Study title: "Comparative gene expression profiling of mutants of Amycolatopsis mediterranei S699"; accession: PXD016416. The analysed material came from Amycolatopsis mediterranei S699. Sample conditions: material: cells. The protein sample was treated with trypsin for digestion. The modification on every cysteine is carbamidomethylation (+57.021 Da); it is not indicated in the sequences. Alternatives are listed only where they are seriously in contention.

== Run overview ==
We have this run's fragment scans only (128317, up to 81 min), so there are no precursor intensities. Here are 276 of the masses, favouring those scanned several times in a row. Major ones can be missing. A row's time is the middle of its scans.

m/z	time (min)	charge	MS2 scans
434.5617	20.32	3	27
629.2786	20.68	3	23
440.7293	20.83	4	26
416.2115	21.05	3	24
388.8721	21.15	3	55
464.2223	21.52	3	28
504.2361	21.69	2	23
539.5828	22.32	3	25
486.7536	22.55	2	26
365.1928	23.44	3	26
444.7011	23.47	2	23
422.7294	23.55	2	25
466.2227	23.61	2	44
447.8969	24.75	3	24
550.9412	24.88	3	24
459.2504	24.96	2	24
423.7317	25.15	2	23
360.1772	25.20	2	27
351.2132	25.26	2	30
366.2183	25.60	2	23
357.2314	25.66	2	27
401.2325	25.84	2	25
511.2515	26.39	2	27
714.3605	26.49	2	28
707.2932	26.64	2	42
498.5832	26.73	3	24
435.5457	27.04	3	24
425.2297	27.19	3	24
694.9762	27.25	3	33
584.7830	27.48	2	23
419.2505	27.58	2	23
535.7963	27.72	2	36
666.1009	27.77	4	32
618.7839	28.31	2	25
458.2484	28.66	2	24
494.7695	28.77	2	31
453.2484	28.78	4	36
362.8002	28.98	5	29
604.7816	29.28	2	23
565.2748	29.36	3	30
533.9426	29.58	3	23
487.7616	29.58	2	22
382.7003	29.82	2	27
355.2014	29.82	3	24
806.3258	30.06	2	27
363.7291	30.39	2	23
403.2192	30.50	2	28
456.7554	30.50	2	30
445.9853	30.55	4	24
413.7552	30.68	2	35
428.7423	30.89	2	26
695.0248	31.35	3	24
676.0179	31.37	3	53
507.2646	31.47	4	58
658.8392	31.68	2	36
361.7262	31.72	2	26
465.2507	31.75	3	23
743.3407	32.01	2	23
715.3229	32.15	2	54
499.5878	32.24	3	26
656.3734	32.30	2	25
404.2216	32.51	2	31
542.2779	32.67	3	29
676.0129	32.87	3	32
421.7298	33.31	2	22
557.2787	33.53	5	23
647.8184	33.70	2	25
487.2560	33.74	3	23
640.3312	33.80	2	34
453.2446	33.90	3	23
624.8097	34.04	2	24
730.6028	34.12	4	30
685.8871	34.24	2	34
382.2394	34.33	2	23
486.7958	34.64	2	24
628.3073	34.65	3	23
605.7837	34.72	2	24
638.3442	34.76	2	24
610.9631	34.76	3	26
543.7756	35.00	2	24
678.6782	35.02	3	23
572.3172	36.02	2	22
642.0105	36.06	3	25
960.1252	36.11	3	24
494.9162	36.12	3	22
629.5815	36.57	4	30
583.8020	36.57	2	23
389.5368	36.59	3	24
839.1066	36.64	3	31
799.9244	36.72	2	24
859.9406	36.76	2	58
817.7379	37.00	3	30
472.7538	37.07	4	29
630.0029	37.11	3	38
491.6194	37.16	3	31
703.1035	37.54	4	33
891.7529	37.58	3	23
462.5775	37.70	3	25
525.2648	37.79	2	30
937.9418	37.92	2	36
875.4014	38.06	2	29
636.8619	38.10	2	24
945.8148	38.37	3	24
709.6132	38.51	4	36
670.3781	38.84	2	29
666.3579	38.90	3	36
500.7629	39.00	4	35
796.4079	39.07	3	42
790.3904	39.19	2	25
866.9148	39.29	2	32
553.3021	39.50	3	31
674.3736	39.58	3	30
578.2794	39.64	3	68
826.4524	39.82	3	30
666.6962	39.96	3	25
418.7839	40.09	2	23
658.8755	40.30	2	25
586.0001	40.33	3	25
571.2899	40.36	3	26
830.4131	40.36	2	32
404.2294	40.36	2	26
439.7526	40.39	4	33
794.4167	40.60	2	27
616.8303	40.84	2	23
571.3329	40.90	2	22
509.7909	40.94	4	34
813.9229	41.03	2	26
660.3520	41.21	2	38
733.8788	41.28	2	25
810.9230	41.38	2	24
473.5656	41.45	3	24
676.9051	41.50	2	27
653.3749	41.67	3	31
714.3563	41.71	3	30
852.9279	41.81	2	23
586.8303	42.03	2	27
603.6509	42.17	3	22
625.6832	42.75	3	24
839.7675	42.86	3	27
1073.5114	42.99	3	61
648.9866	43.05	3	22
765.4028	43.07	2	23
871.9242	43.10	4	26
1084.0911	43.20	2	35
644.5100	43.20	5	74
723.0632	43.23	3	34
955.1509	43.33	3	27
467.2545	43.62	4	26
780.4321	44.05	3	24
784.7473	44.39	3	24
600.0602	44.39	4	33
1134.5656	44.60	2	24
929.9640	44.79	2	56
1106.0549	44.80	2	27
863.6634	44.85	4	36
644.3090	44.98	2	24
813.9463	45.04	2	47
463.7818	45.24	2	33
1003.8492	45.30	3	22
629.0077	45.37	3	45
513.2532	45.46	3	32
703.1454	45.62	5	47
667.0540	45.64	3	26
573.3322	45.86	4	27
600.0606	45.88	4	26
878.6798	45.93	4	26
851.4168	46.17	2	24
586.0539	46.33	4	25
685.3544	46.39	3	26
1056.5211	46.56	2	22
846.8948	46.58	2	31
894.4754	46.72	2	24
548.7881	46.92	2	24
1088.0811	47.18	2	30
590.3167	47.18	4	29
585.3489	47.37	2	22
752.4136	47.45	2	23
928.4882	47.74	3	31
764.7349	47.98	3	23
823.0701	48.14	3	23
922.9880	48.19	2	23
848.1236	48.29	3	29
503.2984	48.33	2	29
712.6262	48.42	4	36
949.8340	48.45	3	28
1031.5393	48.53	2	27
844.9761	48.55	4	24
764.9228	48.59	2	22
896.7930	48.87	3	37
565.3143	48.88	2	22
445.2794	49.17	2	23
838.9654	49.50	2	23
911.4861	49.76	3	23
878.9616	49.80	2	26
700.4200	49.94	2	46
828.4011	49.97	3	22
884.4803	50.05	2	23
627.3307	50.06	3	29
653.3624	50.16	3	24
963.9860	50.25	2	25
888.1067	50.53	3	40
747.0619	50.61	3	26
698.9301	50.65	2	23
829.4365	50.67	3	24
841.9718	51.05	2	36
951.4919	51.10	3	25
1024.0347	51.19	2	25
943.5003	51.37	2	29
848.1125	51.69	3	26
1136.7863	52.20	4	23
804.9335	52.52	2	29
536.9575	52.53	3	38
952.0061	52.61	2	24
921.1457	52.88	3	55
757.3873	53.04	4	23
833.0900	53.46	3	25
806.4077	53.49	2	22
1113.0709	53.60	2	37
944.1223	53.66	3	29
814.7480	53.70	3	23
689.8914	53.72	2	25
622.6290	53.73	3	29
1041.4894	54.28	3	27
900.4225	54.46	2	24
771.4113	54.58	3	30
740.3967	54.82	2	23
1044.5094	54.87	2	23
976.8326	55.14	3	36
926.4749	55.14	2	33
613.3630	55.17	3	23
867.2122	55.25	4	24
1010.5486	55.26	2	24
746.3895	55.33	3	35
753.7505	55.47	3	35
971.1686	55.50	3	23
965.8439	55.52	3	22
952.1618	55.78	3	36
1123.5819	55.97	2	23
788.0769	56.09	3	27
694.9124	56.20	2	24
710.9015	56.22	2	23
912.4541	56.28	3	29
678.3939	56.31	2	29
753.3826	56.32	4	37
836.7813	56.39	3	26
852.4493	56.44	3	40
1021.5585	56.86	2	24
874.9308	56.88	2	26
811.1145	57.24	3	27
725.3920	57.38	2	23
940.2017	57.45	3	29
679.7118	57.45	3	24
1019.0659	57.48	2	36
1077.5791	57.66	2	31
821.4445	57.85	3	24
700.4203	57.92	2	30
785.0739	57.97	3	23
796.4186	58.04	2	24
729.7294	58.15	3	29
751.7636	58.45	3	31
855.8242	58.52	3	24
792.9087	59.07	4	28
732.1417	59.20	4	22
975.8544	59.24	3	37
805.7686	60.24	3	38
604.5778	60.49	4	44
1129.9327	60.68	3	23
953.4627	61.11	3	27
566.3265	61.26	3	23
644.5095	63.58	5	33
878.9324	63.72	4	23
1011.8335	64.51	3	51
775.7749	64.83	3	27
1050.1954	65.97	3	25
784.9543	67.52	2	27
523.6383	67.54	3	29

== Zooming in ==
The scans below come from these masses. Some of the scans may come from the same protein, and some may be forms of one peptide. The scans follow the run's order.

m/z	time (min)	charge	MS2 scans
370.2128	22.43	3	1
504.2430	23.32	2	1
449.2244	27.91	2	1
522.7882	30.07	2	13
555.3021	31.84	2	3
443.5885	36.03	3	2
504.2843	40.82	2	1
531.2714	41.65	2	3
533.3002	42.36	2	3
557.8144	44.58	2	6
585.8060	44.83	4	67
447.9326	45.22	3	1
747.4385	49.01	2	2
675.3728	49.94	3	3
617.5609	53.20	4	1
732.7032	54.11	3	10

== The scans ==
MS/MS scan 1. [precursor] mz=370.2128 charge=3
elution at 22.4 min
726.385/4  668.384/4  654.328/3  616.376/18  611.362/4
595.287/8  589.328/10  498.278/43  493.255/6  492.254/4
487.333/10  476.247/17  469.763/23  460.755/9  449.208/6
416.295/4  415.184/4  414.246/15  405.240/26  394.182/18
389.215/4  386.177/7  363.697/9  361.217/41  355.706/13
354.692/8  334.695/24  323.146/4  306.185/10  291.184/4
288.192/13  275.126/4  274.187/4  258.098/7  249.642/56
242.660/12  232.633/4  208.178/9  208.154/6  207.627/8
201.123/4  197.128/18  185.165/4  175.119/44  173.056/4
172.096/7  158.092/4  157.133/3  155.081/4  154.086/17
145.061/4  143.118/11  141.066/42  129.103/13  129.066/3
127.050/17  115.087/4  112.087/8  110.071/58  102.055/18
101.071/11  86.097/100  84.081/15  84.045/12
Proposed peptide: HGQAVEAIKR
Confidence in the match: 99%
Alternatives: -
Protein: Inosose dehydratase (RAM_37245, A0A9R0P410)
What each peak is:
86.097: L/I immonium
110.071: H immonium
175.119: y1+
102.055: E immonium
394.182: b4+
616.376: y5+
84.081: K-NH3 immonium
84.045: E-H2O immonium
101.071: Q immonium
487.333: y4+
112.087: R-NH3 immonium
493.255: b5+
323.146: b3+
158.092: y1-NH3+
416.295: y3+

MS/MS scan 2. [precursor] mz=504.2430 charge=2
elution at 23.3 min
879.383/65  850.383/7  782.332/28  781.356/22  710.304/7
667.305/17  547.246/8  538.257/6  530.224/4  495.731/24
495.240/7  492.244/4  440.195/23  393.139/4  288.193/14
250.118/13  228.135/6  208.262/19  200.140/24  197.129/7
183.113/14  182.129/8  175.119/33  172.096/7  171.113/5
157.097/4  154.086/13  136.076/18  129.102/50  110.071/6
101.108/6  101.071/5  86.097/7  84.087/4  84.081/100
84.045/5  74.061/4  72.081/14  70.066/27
Proposed peptide: KPDEFTDR
Confidence in the match: 99%
Alternatives: -
Protein: Urocanate hydratase (hutU, A0A9R0NSE8)
What each peak is:
84.081: K-NH3 immonium
879.383: y7+
175.119: y1+
782.332: y6+
70.066: P immonium
495.731: prec-NH3++
440.195: y7++
667.305: y5+
495.240: prec-H2O++
538.257: y4+
101.108: a1+
84.045: E-H2O immonium
74.061: T immonium

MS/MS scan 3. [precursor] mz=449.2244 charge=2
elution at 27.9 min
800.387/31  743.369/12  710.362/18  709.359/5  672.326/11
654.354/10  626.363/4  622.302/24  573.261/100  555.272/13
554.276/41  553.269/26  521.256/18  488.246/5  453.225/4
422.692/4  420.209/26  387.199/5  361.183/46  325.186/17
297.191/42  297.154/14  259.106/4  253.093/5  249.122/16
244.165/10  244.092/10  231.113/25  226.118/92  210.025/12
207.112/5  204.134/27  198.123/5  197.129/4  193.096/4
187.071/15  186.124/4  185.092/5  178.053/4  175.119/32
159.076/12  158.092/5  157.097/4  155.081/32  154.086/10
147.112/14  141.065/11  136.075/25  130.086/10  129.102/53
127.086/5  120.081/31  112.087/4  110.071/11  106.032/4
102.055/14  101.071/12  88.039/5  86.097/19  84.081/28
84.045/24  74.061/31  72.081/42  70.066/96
Proposed peptide: PGAVPDGER
Confidence in the match: 99%
Alternatives: -
Protein: Flavoprotein disulfide reductase (RAM_04690, A0A9R0NRT4)
What each peak is:
573.261: y5+
70.066: P immonium
226.118: b3+
361.183: y3+
72.081: V immonium
297.191: a4+
155.081: b2+
175.119: y1+
800.387: y8+
84.045: E-H2O immonium
325.186: b4+
187.071: GE internal
102.055: E immonium
743.369: y7+
159.076: GE-CO internal
672.326: y6+
158.092: y1-NH3+
127.086: a2+
198.123: a3+
88.039: D immonium
197.129: VP internal
112.087: R-NH3 immonium

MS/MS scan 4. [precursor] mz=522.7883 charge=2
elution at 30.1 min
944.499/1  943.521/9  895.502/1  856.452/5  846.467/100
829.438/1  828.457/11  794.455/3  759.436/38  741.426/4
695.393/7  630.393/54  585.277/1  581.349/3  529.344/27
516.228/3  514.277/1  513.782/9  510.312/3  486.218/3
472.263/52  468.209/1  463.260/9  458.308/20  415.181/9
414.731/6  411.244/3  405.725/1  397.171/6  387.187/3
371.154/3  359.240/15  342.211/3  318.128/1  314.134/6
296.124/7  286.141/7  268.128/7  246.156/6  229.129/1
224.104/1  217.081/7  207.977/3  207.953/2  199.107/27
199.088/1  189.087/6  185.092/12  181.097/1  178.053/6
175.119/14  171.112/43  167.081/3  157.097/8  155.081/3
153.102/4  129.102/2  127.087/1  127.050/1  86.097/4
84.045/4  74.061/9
Proposed peptide: TPSETAVLAR
Confidence in the match: 99%
Alternatives: -
Protein: Succinate--CoA ligase [ADP-forming] subunit alpha (sucD, A0A9R0U686)
What each peak is:
846.467: y8+
630.393: y6+
472.263: y9++
171.112: a2+
759.436: y7+
199.107: b2+
529.344: y5+
458.308: y4+
359.240: y3+
175.119: y1+
185.092: PS internal
828.457: y8-H2O+
74.061: a1+
943.521: y9+
513.782: prec-H2O++
463.260: y9-H2O++
415.181: b4+
157.097: PS-CO internal
296.124: PSE-H2O internal
286.141: b3+
217.081: SE internal
268.128: b3-H2O+
414.731: y8-H2O++
246.156: y2+
397.171: b4-H2O+
314.134: PSE internal
189.087: SE-CO internal
86.097: L/I immonium
741.426: y7-H2O+
84.045: E-H2O immonium
167.081: PS-H2O internal
342.211: y3-NH3+
486.218: PSETA internal
387.187: a4+
516.228: b5+
181.097: b2-H2O+
514.277: prec-NH3++
318.128: SET internal
229.129: y2-NH3+
829.438: y8-NH3+

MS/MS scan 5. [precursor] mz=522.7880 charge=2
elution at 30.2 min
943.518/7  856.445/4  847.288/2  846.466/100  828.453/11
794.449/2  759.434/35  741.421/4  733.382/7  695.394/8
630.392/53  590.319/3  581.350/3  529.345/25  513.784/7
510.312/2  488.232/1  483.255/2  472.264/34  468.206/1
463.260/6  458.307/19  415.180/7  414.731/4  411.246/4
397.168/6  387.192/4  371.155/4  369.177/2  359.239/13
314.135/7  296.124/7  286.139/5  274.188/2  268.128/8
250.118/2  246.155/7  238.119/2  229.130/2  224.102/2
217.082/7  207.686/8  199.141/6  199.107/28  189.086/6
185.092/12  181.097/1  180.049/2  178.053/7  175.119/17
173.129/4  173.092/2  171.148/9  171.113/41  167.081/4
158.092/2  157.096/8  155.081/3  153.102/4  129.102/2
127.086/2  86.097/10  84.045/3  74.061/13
Same precursor as scan 4 and at about the same time. The peaks in common include scan 4's y3+, y4+, y5+, y6+, y7+, y8+, y9+ and y9++.
Proposed peptide: TPSETAVLAR
Confidence in the match: 99%
Alternatives: -
Protein: Succinate--CoA ligase [ADP-forming] subunit alpha (sucD, A0A9R0U686)
What each peak is:
846.466: y8+
630.392: y6+
171.113: a2+
759.434: y7+
472.264: y9++
199.107: b2+
529.345: y5+
458.307: y4+
175.119: y1+
359.239: y3+
74.061: a1+
185.092: PS internal
828.453: y8-H2O+
86.097: L/I immonium
157.096: PS-CO internal
268.128: b3-H2O+
943.518: y9+
314.135: PSE internal
296.124: PSE-H2O internal
217.082: SE internal
415.180: b4+
513.784: prec-H2O++
246.155: y2+
463.260: y9-H2O++
189.086: SE-CO internal
397.168: b4-H2O+
286.139: b3+
741.421: y7-H2O+
167.081: PS-H2O internal
414.731: y8-H2O++
84.045: E-H2O immonium
155.081: TA-H2O internal
158.092: y1-NH3+
229.130: y2-NH3+
173.092: TA internal
181.097: b2-H2O+

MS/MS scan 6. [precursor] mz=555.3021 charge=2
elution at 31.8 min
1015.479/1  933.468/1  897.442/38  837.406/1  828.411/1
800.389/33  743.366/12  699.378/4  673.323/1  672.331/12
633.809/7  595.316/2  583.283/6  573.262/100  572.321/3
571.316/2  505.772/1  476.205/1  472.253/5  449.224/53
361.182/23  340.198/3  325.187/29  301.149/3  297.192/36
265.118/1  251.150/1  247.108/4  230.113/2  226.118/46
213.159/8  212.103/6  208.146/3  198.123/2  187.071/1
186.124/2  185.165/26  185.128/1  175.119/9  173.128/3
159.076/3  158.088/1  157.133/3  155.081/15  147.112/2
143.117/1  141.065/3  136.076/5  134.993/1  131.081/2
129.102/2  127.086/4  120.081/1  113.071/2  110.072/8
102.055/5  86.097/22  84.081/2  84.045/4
Against scan 3, the neutral mass is about 212.16 Da heavier. The peaks in common include that scan's y1+, y3+, y5+, y6+, y7+ and y8+.
Proposed peptide: VLPGAVPDGER
Confidence in the match: 99%
Alternatives: -
Protein: Flavoprotein disulfide reductase (RAM_04690, A0A9R0NRT4)
What each peak is:
573.262: y5+
449.224: y9++
226.118: PGA internal
897.442: y9+
800.389: y8+
325.187: PGAV internal
185.165: a2+
361.182: y3+
86.097: L/I immonium
155.081: PG internal
743.366: y7+
672.331: y6+
175.119: y1+
213.159: b2+
102.055: E immonium
84.045: E-H2O immonium
127.086: PG-CO internal
159.076: GE-CO internal
476.205: y4+
187.071: GE internal

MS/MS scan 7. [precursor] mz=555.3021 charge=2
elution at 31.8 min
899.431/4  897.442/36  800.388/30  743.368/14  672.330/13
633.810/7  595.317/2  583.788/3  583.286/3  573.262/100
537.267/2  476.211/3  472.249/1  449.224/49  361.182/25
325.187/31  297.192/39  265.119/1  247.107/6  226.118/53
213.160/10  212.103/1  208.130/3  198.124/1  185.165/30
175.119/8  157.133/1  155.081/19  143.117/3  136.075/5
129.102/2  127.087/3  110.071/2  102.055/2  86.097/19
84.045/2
The same precursor as scan 6 and at about the same time. Shared peaks include that scan's y3+, y4+, y5+, y6+, y7+, y8+, y9+ and y9++.
Proposed peptide: VLPGAVPDGER
Confidence in the match: 99%
Alternatives: -
Protein: Flavoprotein disulfide reductase (RAM_04690, A0A9R0NRT4)
What each peak is:
573.262: y5+
226.118: PGA internal
449.224: y9++
897.442: y9+
325.187: PGAV internal
800.388: y8+
185.165: a2+
361.182: y3+
155.081: PG internal
86.097: L/I immonium
743.368: y7+
672.330: y6+
213.160: b2+
175.119: y1+
127.087: PG-CO internal
476.211: y4+
102.055: E immonium
84.045: E-H2O immonium
537.267: PGAVPD internal

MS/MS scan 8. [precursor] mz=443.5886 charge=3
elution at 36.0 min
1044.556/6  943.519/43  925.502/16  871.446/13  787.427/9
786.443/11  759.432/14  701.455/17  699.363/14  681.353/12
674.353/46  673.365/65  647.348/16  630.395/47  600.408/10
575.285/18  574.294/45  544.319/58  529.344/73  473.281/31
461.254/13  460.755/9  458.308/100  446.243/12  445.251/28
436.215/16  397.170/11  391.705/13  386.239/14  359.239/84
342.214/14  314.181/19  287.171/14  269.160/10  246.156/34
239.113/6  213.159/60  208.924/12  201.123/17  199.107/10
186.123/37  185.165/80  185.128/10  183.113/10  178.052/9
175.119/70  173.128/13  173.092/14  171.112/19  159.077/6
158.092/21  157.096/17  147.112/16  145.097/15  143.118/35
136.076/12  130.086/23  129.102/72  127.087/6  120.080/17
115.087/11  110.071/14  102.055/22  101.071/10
Compared with scan 4, this peptide measures about 284.18 Da heavier. Shared peaks include scan 4's y1+, y2+, y3+, y4+, y5+, y6+, y7+ and y9+. Moved by the same mass: scan 4's b4+ to 699.363 (b7+ here).
Proposed peptide: VGKTPSETAVLAR
Confidence in the match: 99%
Alternatives: -
Protein: Succinate--CoA ligase [ADP-forming] subunit alpha (sucD, A0A9R0U686)
What each peak is:
458.308: y4+
359.239: y3+
185.165: VL-CO internal
529.344: y5+
129.102: a2+
175.119: y1+
213.159: VL internal
630.395: y6+
943.519: y9+
186.123: GK internal
143.118: AV-CO internal
246.156: y2+
102.055: E immonium
158.092: y1-NH3+
171.112: AV internal
157.096: b2+
925.502: y9-H2O+
145.097: TA-CO internal
386.239: b4+
287.171: GKT internal
342.214: y3-NH3+
173.092: TA internal
699.363: b7+
759.432: y7+
391.705: b8-H2O++
871.446: b9+
681.353: b7-H2O+
185.128: LA internal
269.160: GKT-H2O internal
199.107: TP internal
1044.556: y10+

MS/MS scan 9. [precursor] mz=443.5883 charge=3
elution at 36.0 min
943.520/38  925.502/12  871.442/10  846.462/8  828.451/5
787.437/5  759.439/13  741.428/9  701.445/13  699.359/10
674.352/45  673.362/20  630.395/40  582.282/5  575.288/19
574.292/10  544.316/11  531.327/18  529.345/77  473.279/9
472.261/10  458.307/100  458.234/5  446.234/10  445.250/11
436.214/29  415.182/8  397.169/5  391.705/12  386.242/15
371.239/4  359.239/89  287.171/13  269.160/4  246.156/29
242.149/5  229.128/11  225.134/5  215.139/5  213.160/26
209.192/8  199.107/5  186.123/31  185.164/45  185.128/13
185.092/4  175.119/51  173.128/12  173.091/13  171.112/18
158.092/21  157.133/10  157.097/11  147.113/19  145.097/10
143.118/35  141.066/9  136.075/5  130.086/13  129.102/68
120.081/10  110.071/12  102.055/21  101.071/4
The same precursor as scan 8 and at about the same time. Shared peaks include that scan's y1+, y2+, y3+, y4+, y5+, y6+, y7+ and y9+.
Proposed peptide: VGKTPSETAVLAR
Confidence in the match: 99%
Alternatives: -
Protein: Succinate--CoA ligase [ADP-forming] subunit alpha (sucD, A0A9R0U686)
What each peak is:
458.307: y4+
359.239: y3+
529.345: y5+
129.102: a2+
175.119: y1+
185.164: VL-CO internal
630.395: y6+
943.520: y9+
143.118: AV-CO internal
186.123: GK internal
246.156: y2+
213.160: VL internal
102.055: E immonium
158.092: y1-NH3+
171.112: AV internal
386.242: b4+
173.091: TA internal
185.128: LA internal
287.171: GKT internal
759.439: y7+
925.502: y9-H2O+
391.705: b8-H2O++
157.097: b2+
229.128: y2-NH3+
145.097: TA-CO internal
871.442: b9+
699.359: b7+
472.261: y9++
157.133: LA-CO internal
741.428: y7-H2O+
415.182: TPSE internal
846.462: y8+
199.107: TP internal
242.149: b5++
828.451: y8-H2O+
185.092: PS internal
269.160: GKT-H2O internal

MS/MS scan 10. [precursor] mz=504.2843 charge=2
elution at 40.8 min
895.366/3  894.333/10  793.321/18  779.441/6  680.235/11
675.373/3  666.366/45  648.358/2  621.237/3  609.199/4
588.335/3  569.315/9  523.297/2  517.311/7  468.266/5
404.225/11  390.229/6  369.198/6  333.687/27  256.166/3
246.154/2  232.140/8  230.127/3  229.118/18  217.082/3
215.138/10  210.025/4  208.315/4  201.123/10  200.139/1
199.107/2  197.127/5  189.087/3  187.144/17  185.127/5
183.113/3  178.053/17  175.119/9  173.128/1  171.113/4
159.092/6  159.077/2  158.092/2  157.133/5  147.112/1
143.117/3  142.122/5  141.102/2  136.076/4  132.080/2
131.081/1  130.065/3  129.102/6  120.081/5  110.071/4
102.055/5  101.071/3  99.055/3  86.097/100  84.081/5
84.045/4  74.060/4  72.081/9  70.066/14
Proposed peptide: IDLPTVHGR
Confidence in the match: 99%
Alternatives: -
Protein: Flavoprotein disulfide reductase (RAM_04690, A0A9R0NRT4)
What each peak is:
86.097: L/I immonium
666.366: y6+
333.687: y6++
229.118: b2+
70.066: P immonium
201.123: a2+
569.315: y5+
175.119: y1+
72.081: V immonium
232.140: y2+
390.229: y7++
369.198: y3+
468.266: y4+
74.060: T immonium
171.113: PT-CO internal
110.071: H immonium
648.358: y6-H2O+
158.092: y1-NH3+
199.107: PT internal

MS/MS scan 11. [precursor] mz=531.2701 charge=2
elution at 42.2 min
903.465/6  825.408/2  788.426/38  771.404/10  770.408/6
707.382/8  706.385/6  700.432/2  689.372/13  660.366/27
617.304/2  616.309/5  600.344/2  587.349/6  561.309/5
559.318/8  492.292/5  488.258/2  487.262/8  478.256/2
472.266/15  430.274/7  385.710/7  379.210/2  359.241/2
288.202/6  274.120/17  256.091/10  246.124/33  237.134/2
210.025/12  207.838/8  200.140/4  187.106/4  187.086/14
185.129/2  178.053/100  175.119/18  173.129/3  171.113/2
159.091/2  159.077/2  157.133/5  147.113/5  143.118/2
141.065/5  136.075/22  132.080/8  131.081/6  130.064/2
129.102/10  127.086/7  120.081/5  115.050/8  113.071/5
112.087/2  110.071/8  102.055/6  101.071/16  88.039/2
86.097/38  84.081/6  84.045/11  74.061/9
Proposed peptide: SWQTEAALR
Confidence in the match: 99%
Alternatives: -
Protein: Urocanate hydratase (hutU, A0A9R0NSE8)
What each peak is:
86.097: L/I immonium
788.426: y7+
246.124: a2+
660.366: y6+
175.119: y1+
274.120: b2+
101.071: Q immonium
84.045: E-H2O immonium
771.404: y7-NH3+
74.061: T immonium
559.318: y5+
430.274: y4+
385.710: y7-H2O++
770.408: y7-H2O+
102.055: E immonium
288.202: y2+
159.091: W immonium
359.241: y3+
112.087: R-NH3 immonium

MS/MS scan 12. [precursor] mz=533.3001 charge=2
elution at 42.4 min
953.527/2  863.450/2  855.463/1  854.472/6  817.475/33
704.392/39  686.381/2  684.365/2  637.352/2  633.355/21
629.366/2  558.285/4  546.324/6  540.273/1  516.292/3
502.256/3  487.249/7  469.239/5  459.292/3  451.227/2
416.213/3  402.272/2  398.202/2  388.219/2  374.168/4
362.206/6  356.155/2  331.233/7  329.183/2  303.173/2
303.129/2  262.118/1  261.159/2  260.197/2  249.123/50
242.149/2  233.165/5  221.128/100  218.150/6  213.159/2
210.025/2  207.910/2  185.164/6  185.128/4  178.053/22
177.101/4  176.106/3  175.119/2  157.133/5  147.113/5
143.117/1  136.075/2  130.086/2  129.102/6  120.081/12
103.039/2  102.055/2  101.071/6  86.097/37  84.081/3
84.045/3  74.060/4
Proposed peptide: TFIASSGALAK
Confidence in the match: 99%
Alternatives: -
Protein: Flavoprotein disulfide reductase (RAM_04690, A0A9R0NRT4)
What each peak is:
221.128: a2+
249.123: b2+
704.392: y8+
86.097: L/I immonium
817.475: y9+
633.355: y7+
120.081: F immonium
331.233: y3+
362.206: b3+
546.324: y6+
218.150: y2+
129.102: y1-H2O+
233.165: FI-CO internal
147.113: y1+
157.133: IA-CO internal
185.128: IA internal
74.060: a1+
84.081: K-NH3 immonium
459.292: y5+
329.183: SGAL internal
303.129: ASSG internal
261.159: FI internal
130.086: y1-NH3+
686.381: y8-H2O+
242.149: GAL internal
402.272: y4+

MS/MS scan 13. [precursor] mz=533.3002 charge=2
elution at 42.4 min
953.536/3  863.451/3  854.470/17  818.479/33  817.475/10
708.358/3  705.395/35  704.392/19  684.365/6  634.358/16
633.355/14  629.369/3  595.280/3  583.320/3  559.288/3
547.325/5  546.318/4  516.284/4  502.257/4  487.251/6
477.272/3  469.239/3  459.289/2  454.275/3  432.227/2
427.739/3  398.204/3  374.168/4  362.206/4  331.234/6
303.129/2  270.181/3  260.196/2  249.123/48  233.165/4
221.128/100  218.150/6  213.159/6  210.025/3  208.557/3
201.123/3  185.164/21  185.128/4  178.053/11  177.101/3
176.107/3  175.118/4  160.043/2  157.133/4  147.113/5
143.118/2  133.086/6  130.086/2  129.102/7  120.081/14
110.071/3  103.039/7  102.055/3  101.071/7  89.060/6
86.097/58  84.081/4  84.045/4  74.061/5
The same precursor as scan 12 and at about the same time. The peaks in common include scan 12's y1+, y2+, y3+, y5+, y6+, y7+, y8+ and y9+.
Proposed peptide: TFIASSGALAK
Confidence in the match: 99%
Alternatives: -
Protein: Flavoprotein disulfide reductase (RAM_04690, A0A9R0NRT4)
What each peak is:
221.128: a2+
86.097: L/I immonium
249.123: b2+
704.392: y8+
633.355: y7+
120.081: F immonium
817.475: y9+
129.102: y1-H2O+
218.150: y2+
331.234: y3+
74.061: a1+
147.113: y1+
185.128: IA internal
362.206: b3+
157.133: IA-CO internal
546.318: y6+
84.081: K-NH3 immonium
201.123: y2-NH3+
459.289: y5+
303.129: ASSG internal
130.086: y1-NH3+

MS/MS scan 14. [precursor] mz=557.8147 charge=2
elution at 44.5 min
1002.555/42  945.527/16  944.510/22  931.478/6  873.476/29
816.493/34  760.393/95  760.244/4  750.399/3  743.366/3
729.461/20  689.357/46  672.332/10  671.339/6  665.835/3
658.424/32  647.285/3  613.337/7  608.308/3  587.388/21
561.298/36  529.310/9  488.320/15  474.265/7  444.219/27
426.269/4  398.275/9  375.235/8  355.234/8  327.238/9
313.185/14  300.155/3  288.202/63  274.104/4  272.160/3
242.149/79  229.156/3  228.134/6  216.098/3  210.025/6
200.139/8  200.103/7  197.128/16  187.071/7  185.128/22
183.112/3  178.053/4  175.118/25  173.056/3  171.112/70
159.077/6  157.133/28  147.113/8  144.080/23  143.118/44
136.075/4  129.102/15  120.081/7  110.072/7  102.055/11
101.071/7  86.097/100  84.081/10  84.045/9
Proposed peptide: GLALAQSADIR
Confidence in the match: 99%
Alternatives: -
Protein: Flavoprotein disulfide reductase (RAM_04690, A0A9R0NRT4)
What each peak is:
86.097: L/I immonium
760.393: y7+
242.149: b3+
171.112: b2+
288.202: y2+
689.357: y6+
143.118: a2+
561.298: y5+
873.476: y8+
157.133: LA-CO internal
175.118: y1+
944.510: y9+
185.128: LA internal
313.185: LAQ internal
672.332: y6-NH3+
327.238: a4+
398.275: a5+
84.045: Q-NH3 immonium
355.234: b4+
474.265: y4+
200.103: AQ internal
187.071: AD internal
101.071: Q immonium
671.339: y6-H2O+
159.077: SA internal
426.269: b5+
274.104: SAD internal
216.098: QS internal
743.366: y7-NH3+
Looks chimeric with: IGESAAVLTVR, 2+, precursor 558.33. Ions: b3+ 300.155, y3+ 375.235, y4+ 488.320, y5+ 587.388, y6+ 658.424, y7+ 729.461, y8+ 816.493, y10+ 1002.555

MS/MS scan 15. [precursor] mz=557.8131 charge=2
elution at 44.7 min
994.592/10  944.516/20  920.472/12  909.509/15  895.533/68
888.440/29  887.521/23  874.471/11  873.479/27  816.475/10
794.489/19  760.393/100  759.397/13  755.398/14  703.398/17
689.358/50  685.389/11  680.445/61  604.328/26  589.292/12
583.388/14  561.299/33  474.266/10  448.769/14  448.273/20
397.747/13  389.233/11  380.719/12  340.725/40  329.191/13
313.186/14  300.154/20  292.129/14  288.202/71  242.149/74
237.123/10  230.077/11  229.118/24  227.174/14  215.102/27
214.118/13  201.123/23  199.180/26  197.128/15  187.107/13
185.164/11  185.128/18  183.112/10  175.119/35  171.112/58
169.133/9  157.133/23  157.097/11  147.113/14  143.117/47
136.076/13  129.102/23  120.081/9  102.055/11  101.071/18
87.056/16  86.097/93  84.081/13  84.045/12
The same precursor as scan 14 and at about the same time. Recurring here: that scan's y1+, y2+, y4+, y5+, y6+, y7+, y8+ and y9+.
Proposed peptide: GLALAQSADIR
Confidence in the match: 99%
Alternatives: -
Protein: Flavoprotein disulfide reductase (RAM_04690, A0A9R0NRT4)
What each peak is:
760.393: y7+
86.097: L/I immonium
242.149: b3+
288.202: y2+
171.112: b2+
689.358: y6+
143.117: a2+
175.119: y1+
561.299: y5+
873.479: y8+
229.118: DI internal
157.133: LA-CO internal
201.123: DI-CO internal
300.154: ADI internal
944.516: y9+
101.071: Q immonium
185.128: LA internal
313.186: LAQ internal
84.045: Q-NH3 immonium
474.266: y4+

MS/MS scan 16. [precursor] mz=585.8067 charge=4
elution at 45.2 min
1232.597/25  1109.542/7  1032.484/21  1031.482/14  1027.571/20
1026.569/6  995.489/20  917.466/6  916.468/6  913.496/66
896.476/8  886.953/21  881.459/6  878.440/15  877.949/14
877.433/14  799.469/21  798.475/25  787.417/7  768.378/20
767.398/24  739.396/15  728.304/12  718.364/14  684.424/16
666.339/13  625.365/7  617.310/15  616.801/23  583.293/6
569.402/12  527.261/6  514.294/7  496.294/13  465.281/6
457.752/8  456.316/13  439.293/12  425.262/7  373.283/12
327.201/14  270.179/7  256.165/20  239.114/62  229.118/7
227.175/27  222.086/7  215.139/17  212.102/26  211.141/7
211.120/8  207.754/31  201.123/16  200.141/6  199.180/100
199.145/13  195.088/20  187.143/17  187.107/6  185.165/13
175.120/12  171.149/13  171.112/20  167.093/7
Proposed peptide: no confident match

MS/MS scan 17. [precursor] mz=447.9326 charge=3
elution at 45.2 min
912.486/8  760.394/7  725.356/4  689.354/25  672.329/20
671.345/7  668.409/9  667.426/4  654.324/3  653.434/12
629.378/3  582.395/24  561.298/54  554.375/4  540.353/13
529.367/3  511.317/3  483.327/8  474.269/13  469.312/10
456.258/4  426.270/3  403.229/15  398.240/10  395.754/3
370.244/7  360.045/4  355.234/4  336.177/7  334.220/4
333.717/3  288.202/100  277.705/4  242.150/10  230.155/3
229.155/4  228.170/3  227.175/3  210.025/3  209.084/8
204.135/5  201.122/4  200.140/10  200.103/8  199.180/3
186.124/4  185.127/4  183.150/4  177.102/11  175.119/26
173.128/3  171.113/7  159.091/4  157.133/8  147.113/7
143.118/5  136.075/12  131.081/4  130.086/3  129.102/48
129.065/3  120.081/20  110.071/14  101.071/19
Compared with scan 14, the neutral mass is about 227.16 Da heavier. The peaks in common include scan 14's y1+, y2+, y4+, y5+, y6+ and y7+. Shifted by that mass: scan 14's b3+ to 469.312 (b5+ here), b4+ to 582.395 (b6+ here), b5+ to 653.434 (b7+ here).
Proposed peptide: VKGLALAQSADIR
Confidence in the match: 98%
Alternatives: -
Protein: Flavoprotein disulfide reductase (RAM_04690, A0A9R0NRT4)
What each peak is:
288.202: y2+
561.298: y5+
175.119: y1+
689.354: y6+
582.395: b6+
672.329: y6-NH3+
101.071: Q immonium
403.229: y3+
474.269: y4+
653.434: b7+
242.150: GLA internal
469.312: b5+
200.103: AQ internal
157.133: LA-CO internal
336.177: y6-H2O++
760.394: y7+
370.244: KGLA internal
671.345: y6-H2O+
171.113: GL internal
143.118: GL-CO internal
186.124: KG internal
185.127: LA internal
355.234: GLAL internal
456.258: y4-H2O+
228.170: b2+

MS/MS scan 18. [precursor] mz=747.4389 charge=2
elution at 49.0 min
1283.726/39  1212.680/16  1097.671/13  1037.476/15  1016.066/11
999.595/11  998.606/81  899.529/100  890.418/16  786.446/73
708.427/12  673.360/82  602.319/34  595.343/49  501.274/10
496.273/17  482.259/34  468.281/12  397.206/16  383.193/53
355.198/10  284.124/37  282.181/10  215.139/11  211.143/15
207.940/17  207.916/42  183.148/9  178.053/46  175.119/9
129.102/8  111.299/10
Proposed peptide: LPADVVLIATGATPR
Confidence in the match: 99%
Alternatives: -
Protein: Flavoprotein disulfide reductase (RAM_04690, A0A9R0NRT4)
What each peak is:
899.529: y9+
673.360: y7+
998.606: y10+
786.446: y8+
383.193: PADV internal
595.343: b6+
1283.726: y13+
284.124: PAD internal
482.259: PADVV internal
602.319: y6+
496.273: b5+
1212.680: y12+
397.206: b4+
211.143: b2+
1097.671: y11+
468.281: a5+
708.427: b7+
501.274: y5+
282.181: b3+
175.119: y1+
183.148: a2+

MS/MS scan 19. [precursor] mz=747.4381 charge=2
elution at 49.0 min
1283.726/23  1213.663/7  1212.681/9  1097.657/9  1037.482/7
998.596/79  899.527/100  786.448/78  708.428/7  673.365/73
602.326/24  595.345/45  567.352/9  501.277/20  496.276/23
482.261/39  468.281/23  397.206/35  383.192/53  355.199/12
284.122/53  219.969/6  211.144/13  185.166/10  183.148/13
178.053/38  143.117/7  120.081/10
Same precursor as scan 18 and at about the same time. Recurring here: that scan's y6+, y7+, y8+, y9+, y10+, y11+, y12+ and y13+.
Proposed peptide: LPADVVLIATGATPR
Confidence in the match: 99%
Alternatives: -
Protein: Flavoprotein disulfide reductase (RAM_04690, A0A9R0NRT4)
What each peak is:
899.527: y9+
998.596: y10+
786.448: y8+
673.365: y7+
383.192: PADV internal
284.122: PAD internal
595.345: b6+
482.261: PADVV internal
397.206: b4+
602.326: y6+
468.281: a5+
1283.726: y13+
496.276: b5+
501.277: y5+
183.148: a2+
211.144: b2+
1097.657: y11+
1212.681: y12+
567.352: a6+
708.428: b7+

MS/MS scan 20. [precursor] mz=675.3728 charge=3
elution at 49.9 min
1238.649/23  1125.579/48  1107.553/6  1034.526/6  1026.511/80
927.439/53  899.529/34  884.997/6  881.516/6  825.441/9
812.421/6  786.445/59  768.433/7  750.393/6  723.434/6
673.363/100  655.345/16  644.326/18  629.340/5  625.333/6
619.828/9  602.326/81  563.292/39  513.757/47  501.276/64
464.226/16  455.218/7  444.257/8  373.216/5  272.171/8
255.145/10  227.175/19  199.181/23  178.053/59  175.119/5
Against scan 18, the neutral mass is about 530.23 Da heavier. Shared peaks include scan 18's y1+, y5+, y6+, y7+, y8+ and y9+. Moved by the same mass: scan 18's b3+ to 812.421 (b8+ here), b4+ to 927.439 (b9+ here), b5+ to 1026.511 (b10+ here), b6+ to 1125.579 (b11+ here), b7+ to 1238.649 (b12+ here).
Proposed peptide: DGTEKLPADVVLIATGATPR
Confidence in the match: 99%
Alternatives: -
Protein: Flavoprotein disulfide reductase (RAM_04690, A0A9R0NRT4)
What each peak is:
673.363: y7+
602.326: y6+
1026.511: b10+
501.276: y5+
786.445: y8+
927.439: b9+
1125.579: b11+
513.757: b10++
563.292: b11++
899.529: y9+
1238.649: b12+
199.181: LI-CO internal
227.175: LI internal
644.326: b6+
464.226: b9++
655.345: y7-H2O+
255.145: y2-NH3+
619.828: b12++
444.257: y4+
272.171: y2+
768.433: y8-H2O+
455.218: b9-H2O++
881.516: y9-H2O+
1107.553: b11-H2O+
812.421: b8+
175.119: y1+
373.216: y3+

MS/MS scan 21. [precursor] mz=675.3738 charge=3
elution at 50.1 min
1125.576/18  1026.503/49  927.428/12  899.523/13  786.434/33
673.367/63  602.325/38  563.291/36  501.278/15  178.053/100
The same precursor as scan 20 and at about the same time. Shared peaks include scan 20's b10+, b11+, b11++, y5+, y6+, y7+, y8+ and y9+.
Proposed peptide: DGTEKLPADVVLIATGATPR
Confidence in the match: 90%
Alternatives: -
Protein: Flavoprotein disulfide reductase (RAM_04690, A0A9R0NRT4)
What each peak is:
673.367: y7+
1026.503: b10+
602.325: y6+
563.291: b11++
786.434: y8+
1125.576: b11+
501.278: y5+
899.523: y9+
927.428: b9+

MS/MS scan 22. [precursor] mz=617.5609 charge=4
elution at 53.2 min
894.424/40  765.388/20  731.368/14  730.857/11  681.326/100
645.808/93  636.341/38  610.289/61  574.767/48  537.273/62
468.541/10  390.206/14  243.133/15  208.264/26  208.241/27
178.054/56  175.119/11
Proposed peptide: DRVLPHEDADAAAVLEEVFSQR
Confidence in the match: 99%
Alternatives: -
Protein: Flavoprotein disulfide reductase (RAM_04690, A0A9R0NRT4)
What each peak is:
681.326: b13++
645.808: b12++
537.273: y4+
610.289: b11++
574.767: b10++
894.424: y7+
636.341: y5+
765.388: y6+
243.133: LE internal
390.206: y3+
730.857: b14++
175.119: y1+

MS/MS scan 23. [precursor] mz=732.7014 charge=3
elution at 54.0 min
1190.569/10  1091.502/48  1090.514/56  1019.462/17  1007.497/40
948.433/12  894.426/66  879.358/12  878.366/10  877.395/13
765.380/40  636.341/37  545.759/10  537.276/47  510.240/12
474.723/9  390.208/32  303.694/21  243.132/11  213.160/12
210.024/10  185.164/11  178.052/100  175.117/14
Relative to scan 22, the neutral mass is about 271.13 Da lighter. Recurring here: that scan's y1+, y3+, y4+, y5+, y6+ and y7+. Shifted by that mass, divided by the ion's charge: scan 22's b11++ to 474.723 (b9++ here), b12++ to 510.240 (b10++ here), b13++ to 545.759 (b11++ here).
Proposed peptide: VLPHEDADAAAVLEEVFSQR
Confidence in the match: 99%
Alternatives: -
Protein: Flavoprotein disulfide reductase (RAM_04690, A0A9R0NRT4)
What each peak is:
894.426: y7+
1090.514: b11+
537.276: y4+
765.380: y6+
1007.497: y8+
636.341: y5+
390.208: y3+
1019.462: b10+
175.117: y1+
877.395: b8+
213.160: b2+
510.240: b10++
948.433: b9+
243.132: LE internal
185.164: a2+
545.759: b11++
474.723: b9++

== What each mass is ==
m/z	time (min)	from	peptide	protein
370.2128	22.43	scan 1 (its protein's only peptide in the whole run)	HGQAVEAIKR	Inosose dehydratase (A0A9R0P410) (rests on one peptide)
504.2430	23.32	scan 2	KPDEFTDR	hutU
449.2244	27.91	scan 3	PGAVPDGER	Flavoprotein disulfide reductase (A0A9R0NRT4)
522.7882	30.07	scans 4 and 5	TPSETAVLAR	sucD
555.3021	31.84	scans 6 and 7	VLPGAVPDGER	Flavoprotein disulfide reductase (A0A9R0NRT4)
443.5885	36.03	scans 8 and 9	VGKTPSETAVLAR	sucD
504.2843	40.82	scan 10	IDLPTVHGR	Flavoprotein disulfide reductase (A0A9R0NRT4)
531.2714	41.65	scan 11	SWQTEAALR	hutU
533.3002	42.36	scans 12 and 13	TFIASSGALAK	Flavoprotein disulfide reductase (A0A9R0NRT4)
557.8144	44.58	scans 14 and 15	GLALAQSADIR	Flavoprotein disulfide reductase (A0A9R0NRT4)
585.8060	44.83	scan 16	unassigned	-
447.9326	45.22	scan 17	VKGLALAQSADIR	Flavoprotein disulfide reductase (A0A9R0NRT4)
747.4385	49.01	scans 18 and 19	LPADVVLIATGATPR	Flavoprotein disulfide reductase (A0A9R0NRT4)
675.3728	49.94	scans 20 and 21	DGTEKLPADVVLIATGATPR	Flavoprotein disulfide reductase (A0A9R0NRT4)
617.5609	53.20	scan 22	DRVLPHEDADAAAVLEEVFSQR	Flavoprotein disulfide reductase (A0A9R0NRT4)
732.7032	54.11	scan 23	VLPHEDADAAAVLEEVFSQR	Flavoprotein disulfide reductase (A0A9R0NRT4)

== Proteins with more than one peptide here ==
- Scans 2 and 11: 2 peptides of Urocanate hydratase (hutU, A0A9R0NSE8). These scans cover residues 17-25 and 283-290 of its 550 residues.
- Scans 3, 6, 7, 10, 12, 13, 14, 15, 17, 18, 19, 20, 21, 22 and 23: 10 peptides of Flavoprotein disulfide reductase (RAM_04690, A0A9R0NRT4). These scans cover residues 49-59, 77-98, 133-163 and 210-231 of its 466 residues.
- Scans 4, 5, 8 and 9: 2 peptides of Succinate--CoA ligase [ADP-forming] subunit alpha (sucD, A0A9R0U686). These scans cover residues 277-289 of its 296 residues.